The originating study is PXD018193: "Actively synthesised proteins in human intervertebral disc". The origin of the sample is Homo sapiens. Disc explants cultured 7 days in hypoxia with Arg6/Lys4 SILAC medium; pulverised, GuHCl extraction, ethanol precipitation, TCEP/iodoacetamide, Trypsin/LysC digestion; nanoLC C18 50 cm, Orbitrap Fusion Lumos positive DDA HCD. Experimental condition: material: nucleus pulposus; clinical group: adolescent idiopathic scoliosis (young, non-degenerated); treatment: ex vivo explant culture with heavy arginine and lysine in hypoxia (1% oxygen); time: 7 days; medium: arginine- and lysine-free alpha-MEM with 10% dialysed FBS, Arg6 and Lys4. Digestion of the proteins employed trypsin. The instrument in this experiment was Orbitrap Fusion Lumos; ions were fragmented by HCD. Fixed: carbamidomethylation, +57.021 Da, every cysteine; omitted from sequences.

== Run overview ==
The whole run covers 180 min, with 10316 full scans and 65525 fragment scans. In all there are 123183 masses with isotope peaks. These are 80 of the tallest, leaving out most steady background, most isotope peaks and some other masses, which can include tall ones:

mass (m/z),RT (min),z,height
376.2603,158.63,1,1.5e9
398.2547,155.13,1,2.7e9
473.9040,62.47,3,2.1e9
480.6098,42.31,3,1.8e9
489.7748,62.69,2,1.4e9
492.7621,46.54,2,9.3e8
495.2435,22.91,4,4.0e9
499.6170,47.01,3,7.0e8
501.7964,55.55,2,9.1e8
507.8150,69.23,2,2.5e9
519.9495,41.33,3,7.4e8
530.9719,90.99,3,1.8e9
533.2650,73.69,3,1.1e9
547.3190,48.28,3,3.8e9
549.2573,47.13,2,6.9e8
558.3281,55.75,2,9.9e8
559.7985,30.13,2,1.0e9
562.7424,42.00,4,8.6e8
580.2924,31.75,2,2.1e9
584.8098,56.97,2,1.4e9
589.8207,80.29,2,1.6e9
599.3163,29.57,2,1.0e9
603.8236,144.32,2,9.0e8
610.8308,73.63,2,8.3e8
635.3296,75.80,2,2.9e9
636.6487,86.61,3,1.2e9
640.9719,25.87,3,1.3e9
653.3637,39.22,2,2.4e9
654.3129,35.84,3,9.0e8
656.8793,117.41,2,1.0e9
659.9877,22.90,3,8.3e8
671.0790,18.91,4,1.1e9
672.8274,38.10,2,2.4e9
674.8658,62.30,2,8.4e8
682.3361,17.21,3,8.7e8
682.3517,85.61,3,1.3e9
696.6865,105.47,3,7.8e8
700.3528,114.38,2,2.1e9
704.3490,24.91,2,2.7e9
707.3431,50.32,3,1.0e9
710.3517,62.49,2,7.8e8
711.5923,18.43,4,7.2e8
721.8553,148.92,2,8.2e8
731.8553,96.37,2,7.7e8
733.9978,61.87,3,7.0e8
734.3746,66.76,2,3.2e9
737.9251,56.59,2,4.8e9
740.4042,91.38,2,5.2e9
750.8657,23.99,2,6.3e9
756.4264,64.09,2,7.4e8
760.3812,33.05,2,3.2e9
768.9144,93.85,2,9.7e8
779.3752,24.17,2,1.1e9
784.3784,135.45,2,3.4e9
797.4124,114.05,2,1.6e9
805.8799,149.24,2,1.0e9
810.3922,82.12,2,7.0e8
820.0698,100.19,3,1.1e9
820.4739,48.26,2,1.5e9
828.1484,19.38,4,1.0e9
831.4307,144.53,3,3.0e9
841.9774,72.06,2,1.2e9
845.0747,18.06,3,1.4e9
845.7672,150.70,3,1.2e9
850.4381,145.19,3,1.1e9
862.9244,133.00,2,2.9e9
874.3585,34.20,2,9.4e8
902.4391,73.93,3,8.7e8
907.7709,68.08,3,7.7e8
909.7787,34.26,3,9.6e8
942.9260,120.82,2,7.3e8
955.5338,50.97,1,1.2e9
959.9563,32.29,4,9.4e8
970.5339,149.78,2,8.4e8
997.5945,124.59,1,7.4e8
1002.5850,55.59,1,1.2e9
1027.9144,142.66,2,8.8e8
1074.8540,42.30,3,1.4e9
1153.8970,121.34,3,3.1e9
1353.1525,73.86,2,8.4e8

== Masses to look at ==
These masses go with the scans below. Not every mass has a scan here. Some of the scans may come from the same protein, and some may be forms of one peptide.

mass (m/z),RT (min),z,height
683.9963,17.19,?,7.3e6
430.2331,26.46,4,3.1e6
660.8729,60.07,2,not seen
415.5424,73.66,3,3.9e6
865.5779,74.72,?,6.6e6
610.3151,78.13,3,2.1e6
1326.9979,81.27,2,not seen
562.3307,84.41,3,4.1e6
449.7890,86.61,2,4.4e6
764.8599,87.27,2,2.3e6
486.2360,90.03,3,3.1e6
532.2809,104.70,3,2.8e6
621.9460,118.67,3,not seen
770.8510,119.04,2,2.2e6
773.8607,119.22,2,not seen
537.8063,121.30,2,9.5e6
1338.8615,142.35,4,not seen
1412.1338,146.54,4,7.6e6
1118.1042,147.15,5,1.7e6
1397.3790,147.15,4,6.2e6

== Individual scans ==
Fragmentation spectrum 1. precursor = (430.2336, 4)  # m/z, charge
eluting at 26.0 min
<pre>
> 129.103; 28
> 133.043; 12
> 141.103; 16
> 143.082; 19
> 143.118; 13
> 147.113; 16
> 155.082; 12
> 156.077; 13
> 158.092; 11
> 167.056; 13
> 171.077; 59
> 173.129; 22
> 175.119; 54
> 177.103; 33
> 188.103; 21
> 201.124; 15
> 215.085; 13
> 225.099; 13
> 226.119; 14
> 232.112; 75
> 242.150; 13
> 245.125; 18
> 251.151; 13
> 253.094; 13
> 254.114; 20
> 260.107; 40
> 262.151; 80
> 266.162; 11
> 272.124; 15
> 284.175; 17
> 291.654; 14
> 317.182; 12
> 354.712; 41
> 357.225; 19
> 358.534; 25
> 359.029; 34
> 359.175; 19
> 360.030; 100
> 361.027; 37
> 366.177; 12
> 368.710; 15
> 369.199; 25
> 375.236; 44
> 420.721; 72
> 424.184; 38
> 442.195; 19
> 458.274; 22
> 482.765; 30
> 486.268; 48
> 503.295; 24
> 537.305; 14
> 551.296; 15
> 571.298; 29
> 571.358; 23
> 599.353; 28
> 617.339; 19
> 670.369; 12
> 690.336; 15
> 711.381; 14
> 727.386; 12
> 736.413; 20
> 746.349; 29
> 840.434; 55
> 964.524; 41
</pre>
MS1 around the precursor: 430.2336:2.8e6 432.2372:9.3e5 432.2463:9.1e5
Assigned peaks: 175.119 [y1+ +R], 262.151 [y2+ +S], 375.236 [y3+ +I], 503.295 [y4+ +Q], 617.339 [y5+ +N], 201.124 [b2+ +SL], 357.225 [b3+ +R], 486.268 [b4+ +E], 599.353 [b5+ +L], 736.413 [b6+ +H], 368.710 [b6++], 964.524 [b8+ +LD], 482.765 [b8++], 551.296 [b9++ +H], 158.092 [y1-NH3+], 245.125 [y2-NH3+], 173.129 [a2+], 458.274 [a4+], 571.358 [a5+], 366.177 [int(HLD)]
Best hit: SLRELHLDHNQISR
Match confidence: firm, 99%
Next best: none close
Source protein: Fibromodulin (FMOD, Q06828)

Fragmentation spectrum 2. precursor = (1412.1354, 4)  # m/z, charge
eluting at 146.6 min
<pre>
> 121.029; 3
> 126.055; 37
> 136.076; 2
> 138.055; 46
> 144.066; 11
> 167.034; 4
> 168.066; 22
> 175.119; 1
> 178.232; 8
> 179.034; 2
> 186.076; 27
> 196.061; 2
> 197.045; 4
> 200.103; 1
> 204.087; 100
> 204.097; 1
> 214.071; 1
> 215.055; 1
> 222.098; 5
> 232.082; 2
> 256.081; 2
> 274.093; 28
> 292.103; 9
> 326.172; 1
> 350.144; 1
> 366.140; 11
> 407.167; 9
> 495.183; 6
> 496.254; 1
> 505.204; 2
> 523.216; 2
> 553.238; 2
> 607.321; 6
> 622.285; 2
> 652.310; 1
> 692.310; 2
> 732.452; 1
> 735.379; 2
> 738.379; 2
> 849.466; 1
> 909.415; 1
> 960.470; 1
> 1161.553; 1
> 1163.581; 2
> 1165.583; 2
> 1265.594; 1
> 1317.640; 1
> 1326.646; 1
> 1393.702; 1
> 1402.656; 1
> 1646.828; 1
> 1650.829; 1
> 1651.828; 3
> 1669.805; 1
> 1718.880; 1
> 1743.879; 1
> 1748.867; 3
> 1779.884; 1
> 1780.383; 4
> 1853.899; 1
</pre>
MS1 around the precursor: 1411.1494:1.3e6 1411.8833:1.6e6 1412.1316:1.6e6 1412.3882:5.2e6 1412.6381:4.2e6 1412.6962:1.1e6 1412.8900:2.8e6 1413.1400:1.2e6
Assigned peaks: -
Best hit: none found

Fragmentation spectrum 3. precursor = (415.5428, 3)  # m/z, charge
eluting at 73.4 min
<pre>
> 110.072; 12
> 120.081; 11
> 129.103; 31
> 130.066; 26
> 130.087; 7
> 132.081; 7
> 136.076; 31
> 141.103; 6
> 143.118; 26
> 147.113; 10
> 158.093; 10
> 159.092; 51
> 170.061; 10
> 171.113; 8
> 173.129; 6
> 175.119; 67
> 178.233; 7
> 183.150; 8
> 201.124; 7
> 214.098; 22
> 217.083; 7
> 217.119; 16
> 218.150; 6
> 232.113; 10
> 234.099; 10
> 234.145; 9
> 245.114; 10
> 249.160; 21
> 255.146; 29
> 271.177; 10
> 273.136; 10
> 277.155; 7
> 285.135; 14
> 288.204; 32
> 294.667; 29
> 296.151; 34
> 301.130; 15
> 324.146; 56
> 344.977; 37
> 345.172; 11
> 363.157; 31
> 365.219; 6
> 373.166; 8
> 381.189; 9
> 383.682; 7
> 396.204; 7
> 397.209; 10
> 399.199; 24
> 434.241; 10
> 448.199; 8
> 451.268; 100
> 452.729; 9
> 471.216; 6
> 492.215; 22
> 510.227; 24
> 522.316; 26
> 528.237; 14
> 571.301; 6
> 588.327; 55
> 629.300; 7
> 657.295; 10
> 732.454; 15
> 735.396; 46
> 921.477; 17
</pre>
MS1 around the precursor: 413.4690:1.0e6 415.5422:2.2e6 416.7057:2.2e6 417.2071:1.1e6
Assigned peaks: 175.119 [y1+ +R], 288.204 [y2+ +L], 451.268 [y3+ +Y], 588.327 [y4+ +H], 294.667 [y4++], 735.396 [y5+ +F], 921.477 [y6+ +W], 324.146 [b2+ +HW], 510.227 [b3+ +W], 657.295 [b4+ +F], 158.093 [y1-NH3+], 271.177 [y2-NH3+], 434.241 [y3-NH3+], 571.301 [y4-NH3+], 452.729 [y6-NH3++], 492.215 [b3-H2O+], 296.151 [a2+], 629.300 [a4+], 249.160 [int(YL-CO)], 273.136 [int(HY-CO)], 277.155 [int(YL)], 285.135 [int(FH)], 301.130 [int(HY)], 345.172 [int(WW-CO)], 373.166 [int(WW)], 448.199 [int(FHY)], 471.216 [int(WFH)], 110.072 [H immonium], 120.081 [F immonium], 136.076 [Y immonium], 159.092 [W immonium]
Best hit: HWWFHYLR
Match confidence: firm, 99%
Next best: none close
Source protein: Fibromodulin (FMOD, Q06828)

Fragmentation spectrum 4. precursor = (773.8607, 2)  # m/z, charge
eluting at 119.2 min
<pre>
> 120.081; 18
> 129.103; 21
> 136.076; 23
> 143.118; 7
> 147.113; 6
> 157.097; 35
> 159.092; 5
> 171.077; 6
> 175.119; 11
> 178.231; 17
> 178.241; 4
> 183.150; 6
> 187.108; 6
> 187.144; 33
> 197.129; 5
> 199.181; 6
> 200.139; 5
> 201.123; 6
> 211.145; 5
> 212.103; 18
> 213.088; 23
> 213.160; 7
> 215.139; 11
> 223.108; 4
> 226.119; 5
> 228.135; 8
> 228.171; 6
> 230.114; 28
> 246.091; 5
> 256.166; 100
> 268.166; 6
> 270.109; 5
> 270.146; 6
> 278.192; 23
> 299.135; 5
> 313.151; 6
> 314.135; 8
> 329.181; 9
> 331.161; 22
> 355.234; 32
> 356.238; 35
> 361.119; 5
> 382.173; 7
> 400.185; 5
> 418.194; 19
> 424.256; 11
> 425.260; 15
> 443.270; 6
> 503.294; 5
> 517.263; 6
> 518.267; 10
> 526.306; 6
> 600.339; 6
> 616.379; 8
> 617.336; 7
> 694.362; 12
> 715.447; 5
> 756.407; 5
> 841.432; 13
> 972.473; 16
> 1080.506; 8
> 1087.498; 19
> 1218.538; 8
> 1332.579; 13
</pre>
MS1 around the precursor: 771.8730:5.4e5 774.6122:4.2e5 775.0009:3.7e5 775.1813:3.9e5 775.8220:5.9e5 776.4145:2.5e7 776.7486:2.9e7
Assigned peaks: 278.192 [y2+ +PR(+6)], 694.362 [y5+ +TWE], 841.432 [y6+ +F], 972.473 [y7+ +M], 1087.498 [y8+ +D], 1218.538 [y9+ +M], 1332.579 [y10+ +N], 215.139 [b2+ +TL], 329.181 [b3+ +N], 197.129 [b2-H2O+], 187.144 [a2+], 361.119 [int(NMD)], 120.081 [F immonium], 159.092 [W immonium]
Best hit: TLNMDMFTWEPR(+6)
Match confidence: firm, 99%
Next best: none close
Source protein: EGF-like repeat and discoidin I-like domain-containing protein 3 (EDIL3, O43854)

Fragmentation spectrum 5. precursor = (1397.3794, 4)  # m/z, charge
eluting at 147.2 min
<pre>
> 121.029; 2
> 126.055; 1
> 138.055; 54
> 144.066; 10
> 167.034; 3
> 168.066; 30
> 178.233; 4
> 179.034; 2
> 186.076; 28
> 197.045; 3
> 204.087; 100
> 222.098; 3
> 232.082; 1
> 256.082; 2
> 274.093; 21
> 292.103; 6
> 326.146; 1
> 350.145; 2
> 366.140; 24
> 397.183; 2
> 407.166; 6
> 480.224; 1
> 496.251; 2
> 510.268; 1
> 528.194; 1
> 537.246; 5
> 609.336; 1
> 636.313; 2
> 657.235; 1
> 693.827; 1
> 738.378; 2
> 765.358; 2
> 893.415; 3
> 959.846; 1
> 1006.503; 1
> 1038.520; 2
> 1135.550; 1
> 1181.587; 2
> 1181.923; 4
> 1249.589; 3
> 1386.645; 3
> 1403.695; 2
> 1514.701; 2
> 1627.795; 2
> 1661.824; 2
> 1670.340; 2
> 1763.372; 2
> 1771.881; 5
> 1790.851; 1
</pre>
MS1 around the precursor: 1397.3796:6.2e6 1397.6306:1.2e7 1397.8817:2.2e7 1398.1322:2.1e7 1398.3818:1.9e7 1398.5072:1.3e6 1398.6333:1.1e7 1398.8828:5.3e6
Assigned peaks: 480.224 [y4+], 537.246 [y5+ +G], 636.313 [y6+ +V], 765.358 [y7+ +E], 893.415 [y8+ +Q], 1006.503 [y9+ +I], 1135.550 [y10+ +E], 1249.589 [y11+ +N], 1386.645 [y12+ +H], 693.827 [y12++], 1514.701 [y13+ +Q], 1627.795 [y14+ +L], 1790.851 [y15+ +Y], 1038.520 [y18++ +TAL], 496.251 [b5+], 609.336 [b6+ +L], 738.378 [b7+ +E], 138.055 [HexNAc fragment oxonium], 144.066 [HexNAc fragment oxonium], 168.066 [HexNAc-2H2O oxonium], 186.076 [HexNAc-H2O oxonium], 204.087 [HexNAc oxonium], 274.093 [NeuAc-H2O oxonium], 292.103 [NeuAc oxonium], 366.140 [HexHexNAc oxonium], 528.194 [Hex2HexNAc oxonium], 657.235 [HexHexNAcNeuAc oxonium], 1181.587 [Y1+++], 1670.340 [Y0++], 1771.881 [Y1++], 326.146 [int(PNN)], 397.183 [int(PNNA)], 510.268 [int(PNNAL)], 1181.923 [Y1+++ isotope]
Best hit: VPNNALEGLEN(HexNAc5Hex4NeuAc2)LTALYLQHNEIQEVGSSMR picked at isotope +1
Match confidence: good, 90%
Next best: none close
Source protein: Fibromodulin (FMOD, Q06828)

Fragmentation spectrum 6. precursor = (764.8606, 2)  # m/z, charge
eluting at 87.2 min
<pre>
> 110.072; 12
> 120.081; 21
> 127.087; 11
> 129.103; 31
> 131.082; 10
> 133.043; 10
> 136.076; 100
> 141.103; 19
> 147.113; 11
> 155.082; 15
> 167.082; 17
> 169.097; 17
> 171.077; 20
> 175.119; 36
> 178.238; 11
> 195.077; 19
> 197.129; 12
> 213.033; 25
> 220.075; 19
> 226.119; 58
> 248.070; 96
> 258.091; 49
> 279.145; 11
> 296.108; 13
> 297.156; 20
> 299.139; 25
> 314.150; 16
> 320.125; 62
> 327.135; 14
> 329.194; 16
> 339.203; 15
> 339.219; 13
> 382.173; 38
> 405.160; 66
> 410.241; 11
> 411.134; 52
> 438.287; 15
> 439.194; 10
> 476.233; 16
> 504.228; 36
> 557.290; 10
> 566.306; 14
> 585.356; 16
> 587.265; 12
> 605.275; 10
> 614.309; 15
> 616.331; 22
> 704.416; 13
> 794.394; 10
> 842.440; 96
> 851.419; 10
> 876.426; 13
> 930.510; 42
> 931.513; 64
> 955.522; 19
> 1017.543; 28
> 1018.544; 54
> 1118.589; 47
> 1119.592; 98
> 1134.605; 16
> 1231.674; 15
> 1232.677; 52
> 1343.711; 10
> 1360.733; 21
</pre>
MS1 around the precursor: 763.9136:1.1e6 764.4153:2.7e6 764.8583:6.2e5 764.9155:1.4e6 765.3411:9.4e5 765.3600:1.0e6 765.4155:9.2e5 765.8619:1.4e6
Assigned peaks: 339.219 [y3+ +TSK(+4)], 438.287 [y4+ +V], 585.356 [y5+ +F], 842.440 [y7+ +PC], 955.522 [y8+ +L], 1118.589 [y9+ +Y], 248.070 [b2+ +SC], 411.134 [b3+ +Y], 220.075 [a2+], 405.160 [int(PCF)], 504.228 [int(PCFV)], 605.275 [int(PCFVT)], 120.081 [F immonium], 133.043 [C(cam) immonium], 136.076 [Y immonium]
Best hit: SCYYLPCFVTSK(+4)
Match confidence: firm, 99%
Next best: none close
Source protein: Metalloproteinase inhibitor 3 (TIMP3, P35625)

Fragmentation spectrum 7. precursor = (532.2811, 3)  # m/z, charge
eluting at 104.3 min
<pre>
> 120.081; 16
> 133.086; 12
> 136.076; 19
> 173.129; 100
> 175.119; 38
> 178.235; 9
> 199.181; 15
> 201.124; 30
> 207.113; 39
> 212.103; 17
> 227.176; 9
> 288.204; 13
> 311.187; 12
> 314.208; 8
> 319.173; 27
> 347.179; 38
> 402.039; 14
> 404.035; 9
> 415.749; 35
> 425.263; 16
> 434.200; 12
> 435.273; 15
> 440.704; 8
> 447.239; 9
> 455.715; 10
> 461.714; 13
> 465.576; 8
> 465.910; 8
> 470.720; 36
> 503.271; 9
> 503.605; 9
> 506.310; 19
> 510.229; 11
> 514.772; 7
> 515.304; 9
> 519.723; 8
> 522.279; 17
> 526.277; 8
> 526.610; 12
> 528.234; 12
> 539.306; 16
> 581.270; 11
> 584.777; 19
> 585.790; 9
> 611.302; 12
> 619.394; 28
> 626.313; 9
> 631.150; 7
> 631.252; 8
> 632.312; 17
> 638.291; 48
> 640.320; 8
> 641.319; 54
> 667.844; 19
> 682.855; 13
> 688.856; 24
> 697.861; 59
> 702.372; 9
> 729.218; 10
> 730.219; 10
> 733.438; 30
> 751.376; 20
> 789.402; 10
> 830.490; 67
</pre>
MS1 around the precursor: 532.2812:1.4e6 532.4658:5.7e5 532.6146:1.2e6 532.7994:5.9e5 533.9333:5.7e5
Assigned peaks: 175.119 [y1+ +R], 288.204 [y2+ +L], 425.263 [y3+ +H], 539.306 [y4+ +N], 702.372 [y5+ +Y], 789.402 [y6+ +S], 528.234 [y8++ +D(ca)L], 584.777 [y9++ +L], 641.319 [y10++ +L], 697.861 [y11++ +I], 465.576 [y11+++], 503.271 [y12+++ +L], 201.124 [b2+ +SL], 314.208 [b3+ +I], 522.279 [y4-NH3+], 519.723 [y8-NH3++], 632.312 [y10-H2O++], 688.856 [y11-H2O++], 173.129 [a2+], 526.277 [p-H2O+++], 526.610 [p-NH3+++], 136.076 [Y immonium], 465.910 [y11+++ isotope], 503.605 [y12+++ isotope]
Best hit: SLILLDLSYNHLR, carrying a calcium ion in place of two protons (+37.947 Da) at an undetermined site
Match confidence: good, 90%
Next best: none close
Source protein: Fibromodulin (FMOD, Q06828)

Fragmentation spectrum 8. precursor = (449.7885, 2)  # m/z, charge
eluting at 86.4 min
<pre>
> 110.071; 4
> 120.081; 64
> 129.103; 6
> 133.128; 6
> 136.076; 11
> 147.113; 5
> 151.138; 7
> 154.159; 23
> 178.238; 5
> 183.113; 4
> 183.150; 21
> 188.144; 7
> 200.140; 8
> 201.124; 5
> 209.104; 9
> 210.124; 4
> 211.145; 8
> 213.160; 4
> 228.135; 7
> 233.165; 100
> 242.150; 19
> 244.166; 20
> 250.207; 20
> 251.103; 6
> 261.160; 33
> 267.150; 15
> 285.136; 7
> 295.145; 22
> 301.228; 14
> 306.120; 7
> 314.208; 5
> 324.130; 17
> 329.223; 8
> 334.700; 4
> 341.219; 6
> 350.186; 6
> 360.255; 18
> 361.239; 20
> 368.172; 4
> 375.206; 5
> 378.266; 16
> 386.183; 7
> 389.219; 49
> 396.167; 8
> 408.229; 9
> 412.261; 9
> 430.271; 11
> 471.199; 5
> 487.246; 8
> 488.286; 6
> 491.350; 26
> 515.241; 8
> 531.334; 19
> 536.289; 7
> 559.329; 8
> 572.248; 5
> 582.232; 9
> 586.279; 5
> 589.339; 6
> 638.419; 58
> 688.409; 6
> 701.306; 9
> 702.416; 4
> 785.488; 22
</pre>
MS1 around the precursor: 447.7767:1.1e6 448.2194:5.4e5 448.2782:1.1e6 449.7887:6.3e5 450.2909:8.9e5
Assigned peaks: 151.138 [y1+ +K(+4)], 250.207 [y2+ +V], 378.266 [y3+ +Q], 491.350 [y4+ +L], 638.419 [y5+ +F], 785.488 [y6+ +F], 261.160 [b2+ +LF], 408.229 [b3+ +F], 133.128 [y1-H2O+], 360.255 [y3-H2O+], 361.239 [y3-NH3+], 233.165 [a2+], 200.140 [int(QV-CO)], 228.135 [int(QV)], 242.150 [int(LQ)], 267.150 [int(FF-CO)], 295.145 [int(FF)], 341.219 [int(LQV)], 389.219 [int(FLQ)], 488.286 [int(FLQV)], 536.289 [int(FFLQ)], 120.081 [F immonium]
Best hit: LFFLQVK(+4)
Match confidence: firm, 99%
Next best: none close
Source protein: Moesin (MSN, P26038) (or a close relative)

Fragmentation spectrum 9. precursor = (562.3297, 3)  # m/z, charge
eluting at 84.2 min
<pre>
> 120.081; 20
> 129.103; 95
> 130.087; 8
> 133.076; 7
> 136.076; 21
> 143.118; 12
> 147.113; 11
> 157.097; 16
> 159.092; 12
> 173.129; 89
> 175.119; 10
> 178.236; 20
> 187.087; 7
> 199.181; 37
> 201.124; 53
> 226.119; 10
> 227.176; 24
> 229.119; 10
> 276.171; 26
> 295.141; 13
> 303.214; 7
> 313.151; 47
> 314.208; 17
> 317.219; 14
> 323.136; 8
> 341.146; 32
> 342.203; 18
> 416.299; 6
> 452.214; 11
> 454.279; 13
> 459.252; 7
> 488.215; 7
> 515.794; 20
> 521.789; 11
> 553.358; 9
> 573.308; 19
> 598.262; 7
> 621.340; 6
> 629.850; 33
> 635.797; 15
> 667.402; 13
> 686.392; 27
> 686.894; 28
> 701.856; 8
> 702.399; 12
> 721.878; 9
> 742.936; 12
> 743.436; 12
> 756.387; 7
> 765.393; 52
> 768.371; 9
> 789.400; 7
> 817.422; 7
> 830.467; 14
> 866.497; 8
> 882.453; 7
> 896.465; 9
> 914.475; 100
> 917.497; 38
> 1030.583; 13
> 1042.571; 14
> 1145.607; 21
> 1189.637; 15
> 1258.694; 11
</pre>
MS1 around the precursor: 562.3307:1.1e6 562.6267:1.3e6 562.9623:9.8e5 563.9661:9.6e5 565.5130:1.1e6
Against scan 7, the neutral mass is about 90.15 Da heavier. Recurring here: scan 7's b2+ and b3+. Shifted by that mass, divided by the ion's charge: scan 7's y8++ to 573.308 (y9++ here), y9++ to 629.850 (y10++ here), y10++ to 686.392 (y11++ here), y11++ to 742.936 (y12++ here).
Assigned peaks: 147.113 [y1+ +K], 303.214 [y2+ +R], 416.299 [y3+ +L], 553.358 [y4+ +H], 667.402 [y5+ +N], 830.467 [y6+ +Y], 917.497 [y7+ +S], 459.252 [y7++], 1030.583 [y8+ +L], 515.794 [y8++], 1145.607 [y9+ +D], 573.308 [y9++], 1258.694 [y10+ +L], 629.850 [y10++], 686.392 [y11++ +L], 742.936 [y12++ +I], 201.124 [b2+ +SL], 314.208 [b3+ +I], 129.103 [y1-H2O+], 130.087 [y1-NH3+], 621.340 [y10-NH3++], 173.129 [a2+], 342.203 [int(LLD)], 136.076 [Y immonium], 686.894 [y11++ isotope], 743.436 [y12++ isotope]
Best hit: SLILLDLSYNHLRK
Match confidence: firm, 99%
Next best: none close
Source protein: Fibromodulin (FMOD, Q06828)

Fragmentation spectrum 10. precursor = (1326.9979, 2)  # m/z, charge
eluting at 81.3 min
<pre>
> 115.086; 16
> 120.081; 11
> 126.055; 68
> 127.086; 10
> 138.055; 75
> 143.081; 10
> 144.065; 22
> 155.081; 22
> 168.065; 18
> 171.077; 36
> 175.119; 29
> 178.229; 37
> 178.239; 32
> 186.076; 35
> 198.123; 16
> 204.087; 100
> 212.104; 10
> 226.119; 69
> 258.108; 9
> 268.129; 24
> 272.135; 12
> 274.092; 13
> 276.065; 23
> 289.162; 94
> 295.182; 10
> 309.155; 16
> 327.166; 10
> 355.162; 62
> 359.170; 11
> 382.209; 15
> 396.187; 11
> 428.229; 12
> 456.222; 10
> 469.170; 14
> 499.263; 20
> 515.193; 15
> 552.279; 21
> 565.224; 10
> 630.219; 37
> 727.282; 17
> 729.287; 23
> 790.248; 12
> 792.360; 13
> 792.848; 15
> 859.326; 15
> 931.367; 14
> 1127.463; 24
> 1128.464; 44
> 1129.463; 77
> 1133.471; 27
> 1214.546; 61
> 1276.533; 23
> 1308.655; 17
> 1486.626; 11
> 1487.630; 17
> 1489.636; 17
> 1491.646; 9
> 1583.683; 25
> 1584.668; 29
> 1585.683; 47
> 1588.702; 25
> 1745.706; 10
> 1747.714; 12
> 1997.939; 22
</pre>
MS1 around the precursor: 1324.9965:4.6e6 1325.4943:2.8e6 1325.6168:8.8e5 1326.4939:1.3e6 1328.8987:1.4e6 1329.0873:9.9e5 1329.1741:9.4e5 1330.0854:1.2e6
Assigned peaks: 295.182 [y2+ +NR(+6)], 1133.471 [y9+], 1491.646 [y12+ +PNF], 1588.702 [y13+ +P], 276.065 [b2+ +DC], 630.219 [b5+ +PQE], 790.248 [b6+ +C], 120.081 [F immonium]
Best hit: DCPQECDCPPNFPTAMYCDNR(+6)
Match confidence: fair, 65%
Next best: other [speculative, 35%]
Source protein: Fibromodulin (FMOD, Q06828), if the peptide is right

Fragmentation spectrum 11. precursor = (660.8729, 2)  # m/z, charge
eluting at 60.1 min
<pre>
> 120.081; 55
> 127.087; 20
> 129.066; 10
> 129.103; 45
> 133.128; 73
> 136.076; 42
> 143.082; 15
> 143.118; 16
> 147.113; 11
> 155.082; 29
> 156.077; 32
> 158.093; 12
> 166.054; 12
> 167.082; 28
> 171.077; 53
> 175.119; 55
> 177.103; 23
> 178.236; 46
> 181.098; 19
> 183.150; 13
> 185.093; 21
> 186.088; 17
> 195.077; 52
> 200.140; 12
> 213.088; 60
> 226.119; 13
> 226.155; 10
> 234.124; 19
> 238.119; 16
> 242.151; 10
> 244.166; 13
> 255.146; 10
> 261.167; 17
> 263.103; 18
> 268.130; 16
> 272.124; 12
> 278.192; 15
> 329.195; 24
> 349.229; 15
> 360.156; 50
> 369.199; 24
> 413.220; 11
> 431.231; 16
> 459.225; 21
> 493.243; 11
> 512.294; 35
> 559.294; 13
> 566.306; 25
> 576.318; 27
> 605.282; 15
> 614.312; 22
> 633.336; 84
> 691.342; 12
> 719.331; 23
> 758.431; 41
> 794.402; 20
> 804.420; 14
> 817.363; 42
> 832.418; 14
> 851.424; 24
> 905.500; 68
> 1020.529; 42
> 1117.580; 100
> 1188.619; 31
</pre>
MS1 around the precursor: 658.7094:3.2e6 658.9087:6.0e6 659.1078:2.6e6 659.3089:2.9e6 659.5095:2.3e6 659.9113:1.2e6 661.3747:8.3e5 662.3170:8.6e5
Assigned peaks: 278.192 [y2+ +PR(+6)], 349.229 [y3+ +A], 512.294 [y4+ +Y], 758.431 [y6+ +VF], 905.500 [y7+ +F], 1020.529 [y8+ +D], 1117.580 [y9+ +P], 559.294 [y9++], 1188.619 [y10+ +A], 261.167 [y2-NH3+], 360.156 [int(PDF)], 459.225 [int(PDFV)], 120.081 [F immonium], 136.076 [Y immonium]
Best hit: K(+4)APDFVFYAPR(+6)
Match confidence: firm, 99%
Next best: none close
Source protein: Moesin (MSN, P26038) (or a close relative)

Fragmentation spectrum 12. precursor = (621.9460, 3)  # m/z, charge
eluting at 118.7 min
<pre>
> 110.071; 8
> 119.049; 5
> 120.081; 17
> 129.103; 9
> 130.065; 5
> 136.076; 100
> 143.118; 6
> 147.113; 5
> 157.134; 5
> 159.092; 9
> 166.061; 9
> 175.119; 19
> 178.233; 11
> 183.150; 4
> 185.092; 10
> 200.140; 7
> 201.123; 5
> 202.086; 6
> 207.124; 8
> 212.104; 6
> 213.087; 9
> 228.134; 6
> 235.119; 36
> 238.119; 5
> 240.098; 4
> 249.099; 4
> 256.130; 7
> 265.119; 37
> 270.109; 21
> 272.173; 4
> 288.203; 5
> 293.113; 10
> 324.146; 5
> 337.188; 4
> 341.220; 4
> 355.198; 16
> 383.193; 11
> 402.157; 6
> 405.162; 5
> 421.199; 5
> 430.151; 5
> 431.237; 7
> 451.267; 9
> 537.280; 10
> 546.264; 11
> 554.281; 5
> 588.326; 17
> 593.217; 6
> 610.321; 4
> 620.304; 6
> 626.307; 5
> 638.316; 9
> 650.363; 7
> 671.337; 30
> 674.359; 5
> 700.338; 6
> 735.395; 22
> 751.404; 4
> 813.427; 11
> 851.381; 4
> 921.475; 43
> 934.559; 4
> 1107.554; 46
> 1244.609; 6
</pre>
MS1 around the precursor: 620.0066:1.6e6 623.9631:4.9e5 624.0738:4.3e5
Against scan 3, this peptide measures about 619.21 Da heavier. Recurring here: scan 3's y1+, y2+, y3+, y4+, y5+ and y6+.
Assigned peaks: 175.119 [y1+ +R], 288.203 [y2+ +L], 451.267 [y3+ +Y], 588.326 [y4+ +H], 735.395 [y5+ +F], 921.475 [y6+ +W], 1107.554 [y7+ +W], 554.281 [y7++], 1244.609 [y8+ +H], 671.337 [y9++ +P], 293.113 [b2+ +YE], 265.119 [a2+], 185.092 [int(DP-CO)], 207.124 [int(PH-CO)], 213.087 [int(DP)], 235.119 [int(PH)], 324.146 [int(HW)], 421.199 [int(PHW)], 110.071 [H immonium], 120.081 [F immonium], 136.076 [Y immonium], 159.092 [W immonium]
Best hit: YEDDPHWWFHYLR
Match confidence: firm, 99%
Next best: none close
Source protein: Fibromodulin (FMOD, Q06828)

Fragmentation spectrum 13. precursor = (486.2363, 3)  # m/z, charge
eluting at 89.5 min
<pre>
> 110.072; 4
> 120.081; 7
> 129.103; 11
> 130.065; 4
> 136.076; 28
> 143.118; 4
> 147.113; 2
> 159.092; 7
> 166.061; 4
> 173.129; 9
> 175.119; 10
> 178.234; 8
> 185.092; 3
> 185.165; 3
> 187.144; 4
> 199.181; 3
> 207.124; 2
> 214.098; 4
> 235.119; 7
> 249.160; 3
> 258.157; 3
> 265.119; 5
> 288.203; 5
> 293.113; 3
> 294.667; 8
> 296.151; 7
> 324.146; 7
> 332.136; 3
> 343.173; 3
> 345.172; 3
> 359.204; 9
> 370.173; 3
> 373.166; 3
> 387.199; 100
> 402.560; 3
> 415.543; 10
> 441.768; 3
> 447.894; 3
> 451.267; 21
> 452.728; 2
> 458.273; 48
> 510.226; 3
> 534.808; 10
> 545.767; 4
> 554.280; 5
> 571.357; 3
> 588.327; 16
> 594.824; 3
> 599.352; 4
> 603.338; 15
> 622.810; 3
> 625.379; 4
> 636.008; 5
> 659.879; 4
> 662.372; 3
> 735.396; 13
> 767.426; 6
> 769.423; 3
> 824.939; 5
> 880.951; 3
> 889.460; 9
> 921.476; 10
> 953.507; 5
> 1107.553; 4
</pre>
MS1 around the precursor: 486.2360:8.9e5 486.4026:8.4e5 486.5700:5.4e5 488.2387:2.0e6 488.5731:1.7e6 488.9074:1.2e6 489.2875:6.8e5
Compared with scan 3, this peptide measures about 212.08 Da heavier. Shared peaks include that scan's y1+, y2+, y3+, y4+, y4++, y5+ and y6+.
Assigned peaks: 175.119 [y1+ +R], 288.203 [y2+ +L], 451.267 [y3+ +Y], 588.327 [y4+ +H], 294.667 [y4++], 735.396 [y5+ +F], 921.476 [y6+ +W], 1107.553 [y7+ +W], 554.280 [y7++], 622.810 [y8++ +H], 415.543 [y8+++], 447.894 [y9+++ +P], 452.728 [y6-NH3++], 545.767 [y7-NH3++], 332.136 [b3-H2O+], 185.092 [a2+], 510.226 [int(HWW)], 110.072 [H immonium], 120.081 [F immonium], 136.076 [Y immonium], 159.092 [W immonium]
Best hit: DPHWWFHYLR
Match confidence: firm, 99%
Next best: none close
Source protein: Fibromodulin (FMOD, Q06828)

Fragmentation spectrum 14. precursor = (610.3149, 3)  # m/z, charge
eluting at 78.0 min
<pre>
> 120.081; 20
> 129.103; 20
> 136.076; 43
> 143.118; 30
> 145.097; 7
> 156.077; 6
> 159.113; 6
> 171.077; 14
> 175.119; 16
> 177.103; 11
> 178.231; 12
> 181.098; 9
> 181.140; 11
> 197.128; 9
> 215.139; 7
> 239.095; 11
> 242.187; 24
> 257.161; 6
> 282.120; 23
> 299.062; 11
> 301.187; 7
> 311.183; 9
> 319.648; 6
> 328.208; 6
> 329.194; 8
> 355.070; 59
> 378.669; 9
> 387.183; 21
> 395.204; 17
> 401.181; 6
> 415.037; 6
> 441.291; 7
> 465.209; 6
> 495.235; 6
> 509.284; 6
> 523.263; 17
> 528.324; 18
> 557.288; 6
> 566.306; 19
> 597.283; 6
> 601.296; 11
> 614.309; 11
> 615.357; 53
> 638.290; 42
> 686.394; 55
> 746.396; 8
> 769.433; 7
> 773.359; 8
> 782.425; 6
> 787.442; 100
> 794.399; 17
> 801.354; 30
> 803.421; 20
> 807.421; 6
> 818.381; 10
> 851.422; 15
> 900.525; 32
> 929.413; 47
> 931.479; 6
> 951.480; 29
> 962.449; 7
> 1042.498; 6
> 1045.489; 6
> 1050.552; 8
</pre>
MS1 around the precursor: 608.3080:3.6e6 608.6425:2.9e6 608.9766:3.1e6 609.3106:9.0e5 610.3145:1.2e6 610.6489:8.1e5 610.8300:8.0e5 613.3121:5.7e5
Assigned peaks: 181.140 [y1+ +R(+6)], 328.208 [y2+ +F], 441.291 [y3+ +I], 528.324 [y4+ +S], 615.357 [y5+ +S], 686.394 [y6+ +A], 787.442 [y7+ +T], 900.525 [y8+ +I], 282.120 [b3+ +SGH], 395.204 [b4+ +I], 523.263 [b5+ +Q], 638.290 [b6+ +D], 319.648 [b6++], 801.354 [b7+ +Y], 401.181 [b7++], 929.413 [b8+ +Q], 465.209 [b8++], 1042.498 [b9+ +I], 311.183 [y2-NH3+], 769.433 [y7-H2O+], 773.359 [a7+], 197.128 [int(IT-H2O)], 215.139 [int(IT)], 120.081 [F immonium], 136.076 [Y immonium]
Best hit: SGHIQDYQITASSIFR(+6)
Match confidence: firm, 99%
Next best: none close
Source protein: EGF-like repeat and discoidin I-like domain-containing protein 3 (EDIL3, O43854)

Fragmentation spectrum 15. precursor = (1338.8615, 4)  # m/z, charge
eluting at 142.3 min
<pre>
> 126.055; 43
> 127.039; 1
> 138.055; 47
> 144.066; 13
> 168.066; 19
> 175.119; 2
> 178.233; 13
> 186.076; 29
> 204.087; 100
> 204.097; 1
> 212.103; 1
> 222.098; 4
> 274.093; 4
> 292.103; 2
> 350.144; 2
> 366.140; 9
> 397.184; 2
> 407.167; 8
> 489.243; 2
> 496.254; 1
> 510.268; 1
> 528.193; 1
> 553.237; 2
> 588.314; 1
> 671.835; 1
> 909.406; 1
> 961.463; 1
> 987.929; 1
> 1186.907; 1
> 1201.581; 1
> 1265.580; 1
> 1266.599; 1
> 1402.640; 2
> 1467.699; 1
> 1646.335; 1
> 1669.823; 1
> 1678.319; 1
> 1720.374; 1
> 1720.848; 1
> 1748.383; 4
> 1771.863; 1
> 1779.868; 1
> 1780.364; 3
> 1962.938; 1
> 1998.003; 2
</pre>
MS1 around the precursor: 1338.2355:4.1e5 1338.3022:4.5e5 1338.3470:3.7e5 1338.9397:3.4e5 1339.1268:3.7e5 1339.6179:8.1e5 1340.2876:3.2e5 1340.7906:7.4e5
Assigned peaks: 175.119 [y1+ +R], 553.237 [y5+], 909.406 [y8+ +QEV], 1265.580 [y11+ +NEI], 1402.640 [y12+ +H], 496.254 [b5+], 489.243 [y5-CH4SO+], 588.314 [y6-CH4SO+], 1201.581 [y11-CH4SO+], 138.055 [HexNAc fragment oxonium], 144.066 [HexNAc fragment oxonium], 168.066 [HexNAc-2H2O oxonium], 186.076 [HexNAc-H2O oxonium], 204.087 [HexNAc oxonium], 274.093 [NeuAc-H2O oxonium], 292.103 [NeuAc oxonium], 366.140 [HexHexNAc oxonium], 528.193 [Hex2HexNAc oxonium], 1186.907 [Y1+++], 1678.319 [Y0++], 1779.868 [Y1++], 212.103 [int(PN)], 397.184 [int(PNNA)], 510.268 [int(PNNAL)], 1780.364 [Y1++ isotope]
Best hit: VPNNALEGLEN(HexNAc6Hex3NeuAc1)LTALYLQHNEIQEVGSSM(ox)R picked at isotope +1
Match confidence: good, 90%
Next best: none close
Source protein: Fibromodulin (FMOD, Q06828)

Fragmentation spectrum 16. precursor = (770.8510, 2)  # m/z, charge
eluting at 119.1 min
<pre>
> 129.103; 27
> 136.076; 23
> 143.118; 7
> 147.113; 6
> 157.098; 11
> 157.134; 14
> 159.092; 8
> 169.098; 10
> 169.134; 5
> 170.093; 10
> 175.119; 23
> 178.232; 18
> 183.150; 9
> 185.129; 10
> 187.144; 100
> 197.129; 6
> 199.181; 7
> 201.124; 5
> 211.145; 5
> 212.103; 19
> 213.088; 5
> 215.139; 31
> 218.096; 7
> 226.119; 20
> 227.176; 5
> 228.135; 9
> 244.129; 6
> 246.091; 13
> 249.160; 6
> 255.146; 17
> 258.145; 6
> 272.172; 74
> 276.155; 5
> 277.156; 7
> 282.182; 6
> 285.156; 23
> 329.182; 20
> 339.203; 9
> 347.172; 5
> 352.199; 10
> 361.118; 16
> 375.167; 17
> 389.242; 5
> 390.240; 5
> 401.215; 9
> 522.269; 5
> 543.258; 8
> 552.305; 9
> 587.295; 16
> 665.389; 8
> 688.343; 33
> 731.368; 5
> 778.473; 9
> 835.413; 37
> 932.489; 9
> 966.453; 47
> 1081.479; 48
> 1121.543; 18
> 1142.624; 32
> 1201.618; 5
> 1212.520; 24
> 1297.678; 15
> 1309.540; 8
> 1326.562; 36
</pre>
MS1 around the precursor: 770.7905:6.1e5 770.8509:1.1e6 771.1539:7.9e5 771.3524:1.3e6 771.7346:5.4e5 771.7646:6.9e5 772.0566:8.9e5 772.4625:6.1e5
Relative to scan 4, this peptide measures about 6.02 Da lighter. Recurring here: scan 4's b2+ and b3+. Moved by the same mass: scan 4's y2+ to 272.172, y5+ to 688.343, y6+ to 835.413, y7+ to 966.453, y8+ to 1081.479.
Assigned peaks: 175.119 [y1+ +R], 272.172 [y2+ +P], 401.215 [y3+ +E], 587.295 [y4+ +W], 688.343 [y5+ +T], 835.413 [y6+ +F], 966.453 [y7+ +M], 1081.479 [y8+ +D], 1212.520 [y9+ +M], 1326.562 [y10+ +N], 215.139 [b2+ +TL], 329.182 [b3+ +N], 255.146 [y2-NH3+], 1309.540 [y10-NH3+], 197.129 [b2-H2O+], 187.144 [a2+], 218.096 [int(NM-CO)], 228.135 [int(LN)], 246.091 [int(NM)], 361.118 [int(NMD)], 159.092 [W immonium]
Best hit: TLNMDMFTWEPR
Match confidence: firm, 99%
Next best: none close
Source protein: EGF-like repeat and discoidin I-like domain-containing protein 3 (EDIL3, O43854)

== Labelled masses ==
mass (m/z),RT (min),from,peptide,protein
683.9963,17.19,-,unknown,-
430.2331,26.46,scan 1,SLRELHLDHNQISR,FMOD
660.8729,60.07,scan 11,K(+4)APDFVFYAPR(+6),MSN (or a close relative)
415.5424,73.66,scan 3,HWWFHYLR,FMOD
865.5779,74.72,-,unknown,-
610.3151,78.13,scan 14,SGHIQDYQITASSIFR(+6),EDIL3
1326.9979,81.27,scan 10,DCPQECDCPPNFPTAMYCDNR(+6) (uncertain),"FMOD, if the peptide is right"
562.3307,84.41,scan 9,SLILLDLSYNHLRK,FMOD
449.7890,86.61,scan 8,LFFLQVK(+4),MSN (or a close relative)
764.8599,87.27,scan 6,SCYYLPCFVTSK(+4),TIMP3
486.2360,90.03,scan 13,DPHWWFHYLR,FMOD
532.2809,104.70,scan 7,"SLILLDLSYNHLR plus a calcium ion in place of two protons (+37.947 Da), site not determined",FMOD
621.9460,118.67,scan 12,YEDDPHWWFHYLR,FMOD
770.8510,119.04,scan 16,TLNMDMFTWEPR,EDIL3
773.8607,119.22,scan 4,TLNMDMFTWEPR(+6),EDIL3
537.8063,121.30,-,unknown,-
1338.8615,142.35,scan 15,VPNNALEGLEN(HexNAc6Hex3NeuAc1)LTALYLQHNEIQEVGSSM(ox)R picked at isotope +1,FMOD
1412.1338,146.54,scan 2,unknown,-
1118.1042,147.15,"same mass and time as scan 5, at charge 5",VPNNALEGLEN(HexNAc5Hex4NeuAc2)LTALYLQHNEIQEVGSSMR picked at isotope +1,FMOD
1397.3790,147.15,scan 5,VPNNALEGLEN(HexNAc5Hex4NeuAc2)LTALYLQHNEIQEVGSSMR picked at isotope +1,FMOD

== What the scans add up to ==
- Scans 1, 3, 5, 7, 9, 12, 13 and 15: 7 peptides of Fibromodulin (FMOD, Q06828). These scans cover residues 20-32, 177-220 and 224-237 of its 376 residues. Scan 10 may belong here too.
- Scans 4, 14 and 16: 2 peptides of EGF-like repeat and discoidin I-like domain-containing protein 3 (EDIL3, O43854). These scans cover residues 327-354 of its 480 residues.
- Scans 8 and 11: 2 peptides of Moesin (MSN, P26038). These scans cover residues 101-107 and 263-273 of its 577 residues. Each could also come from a close relative.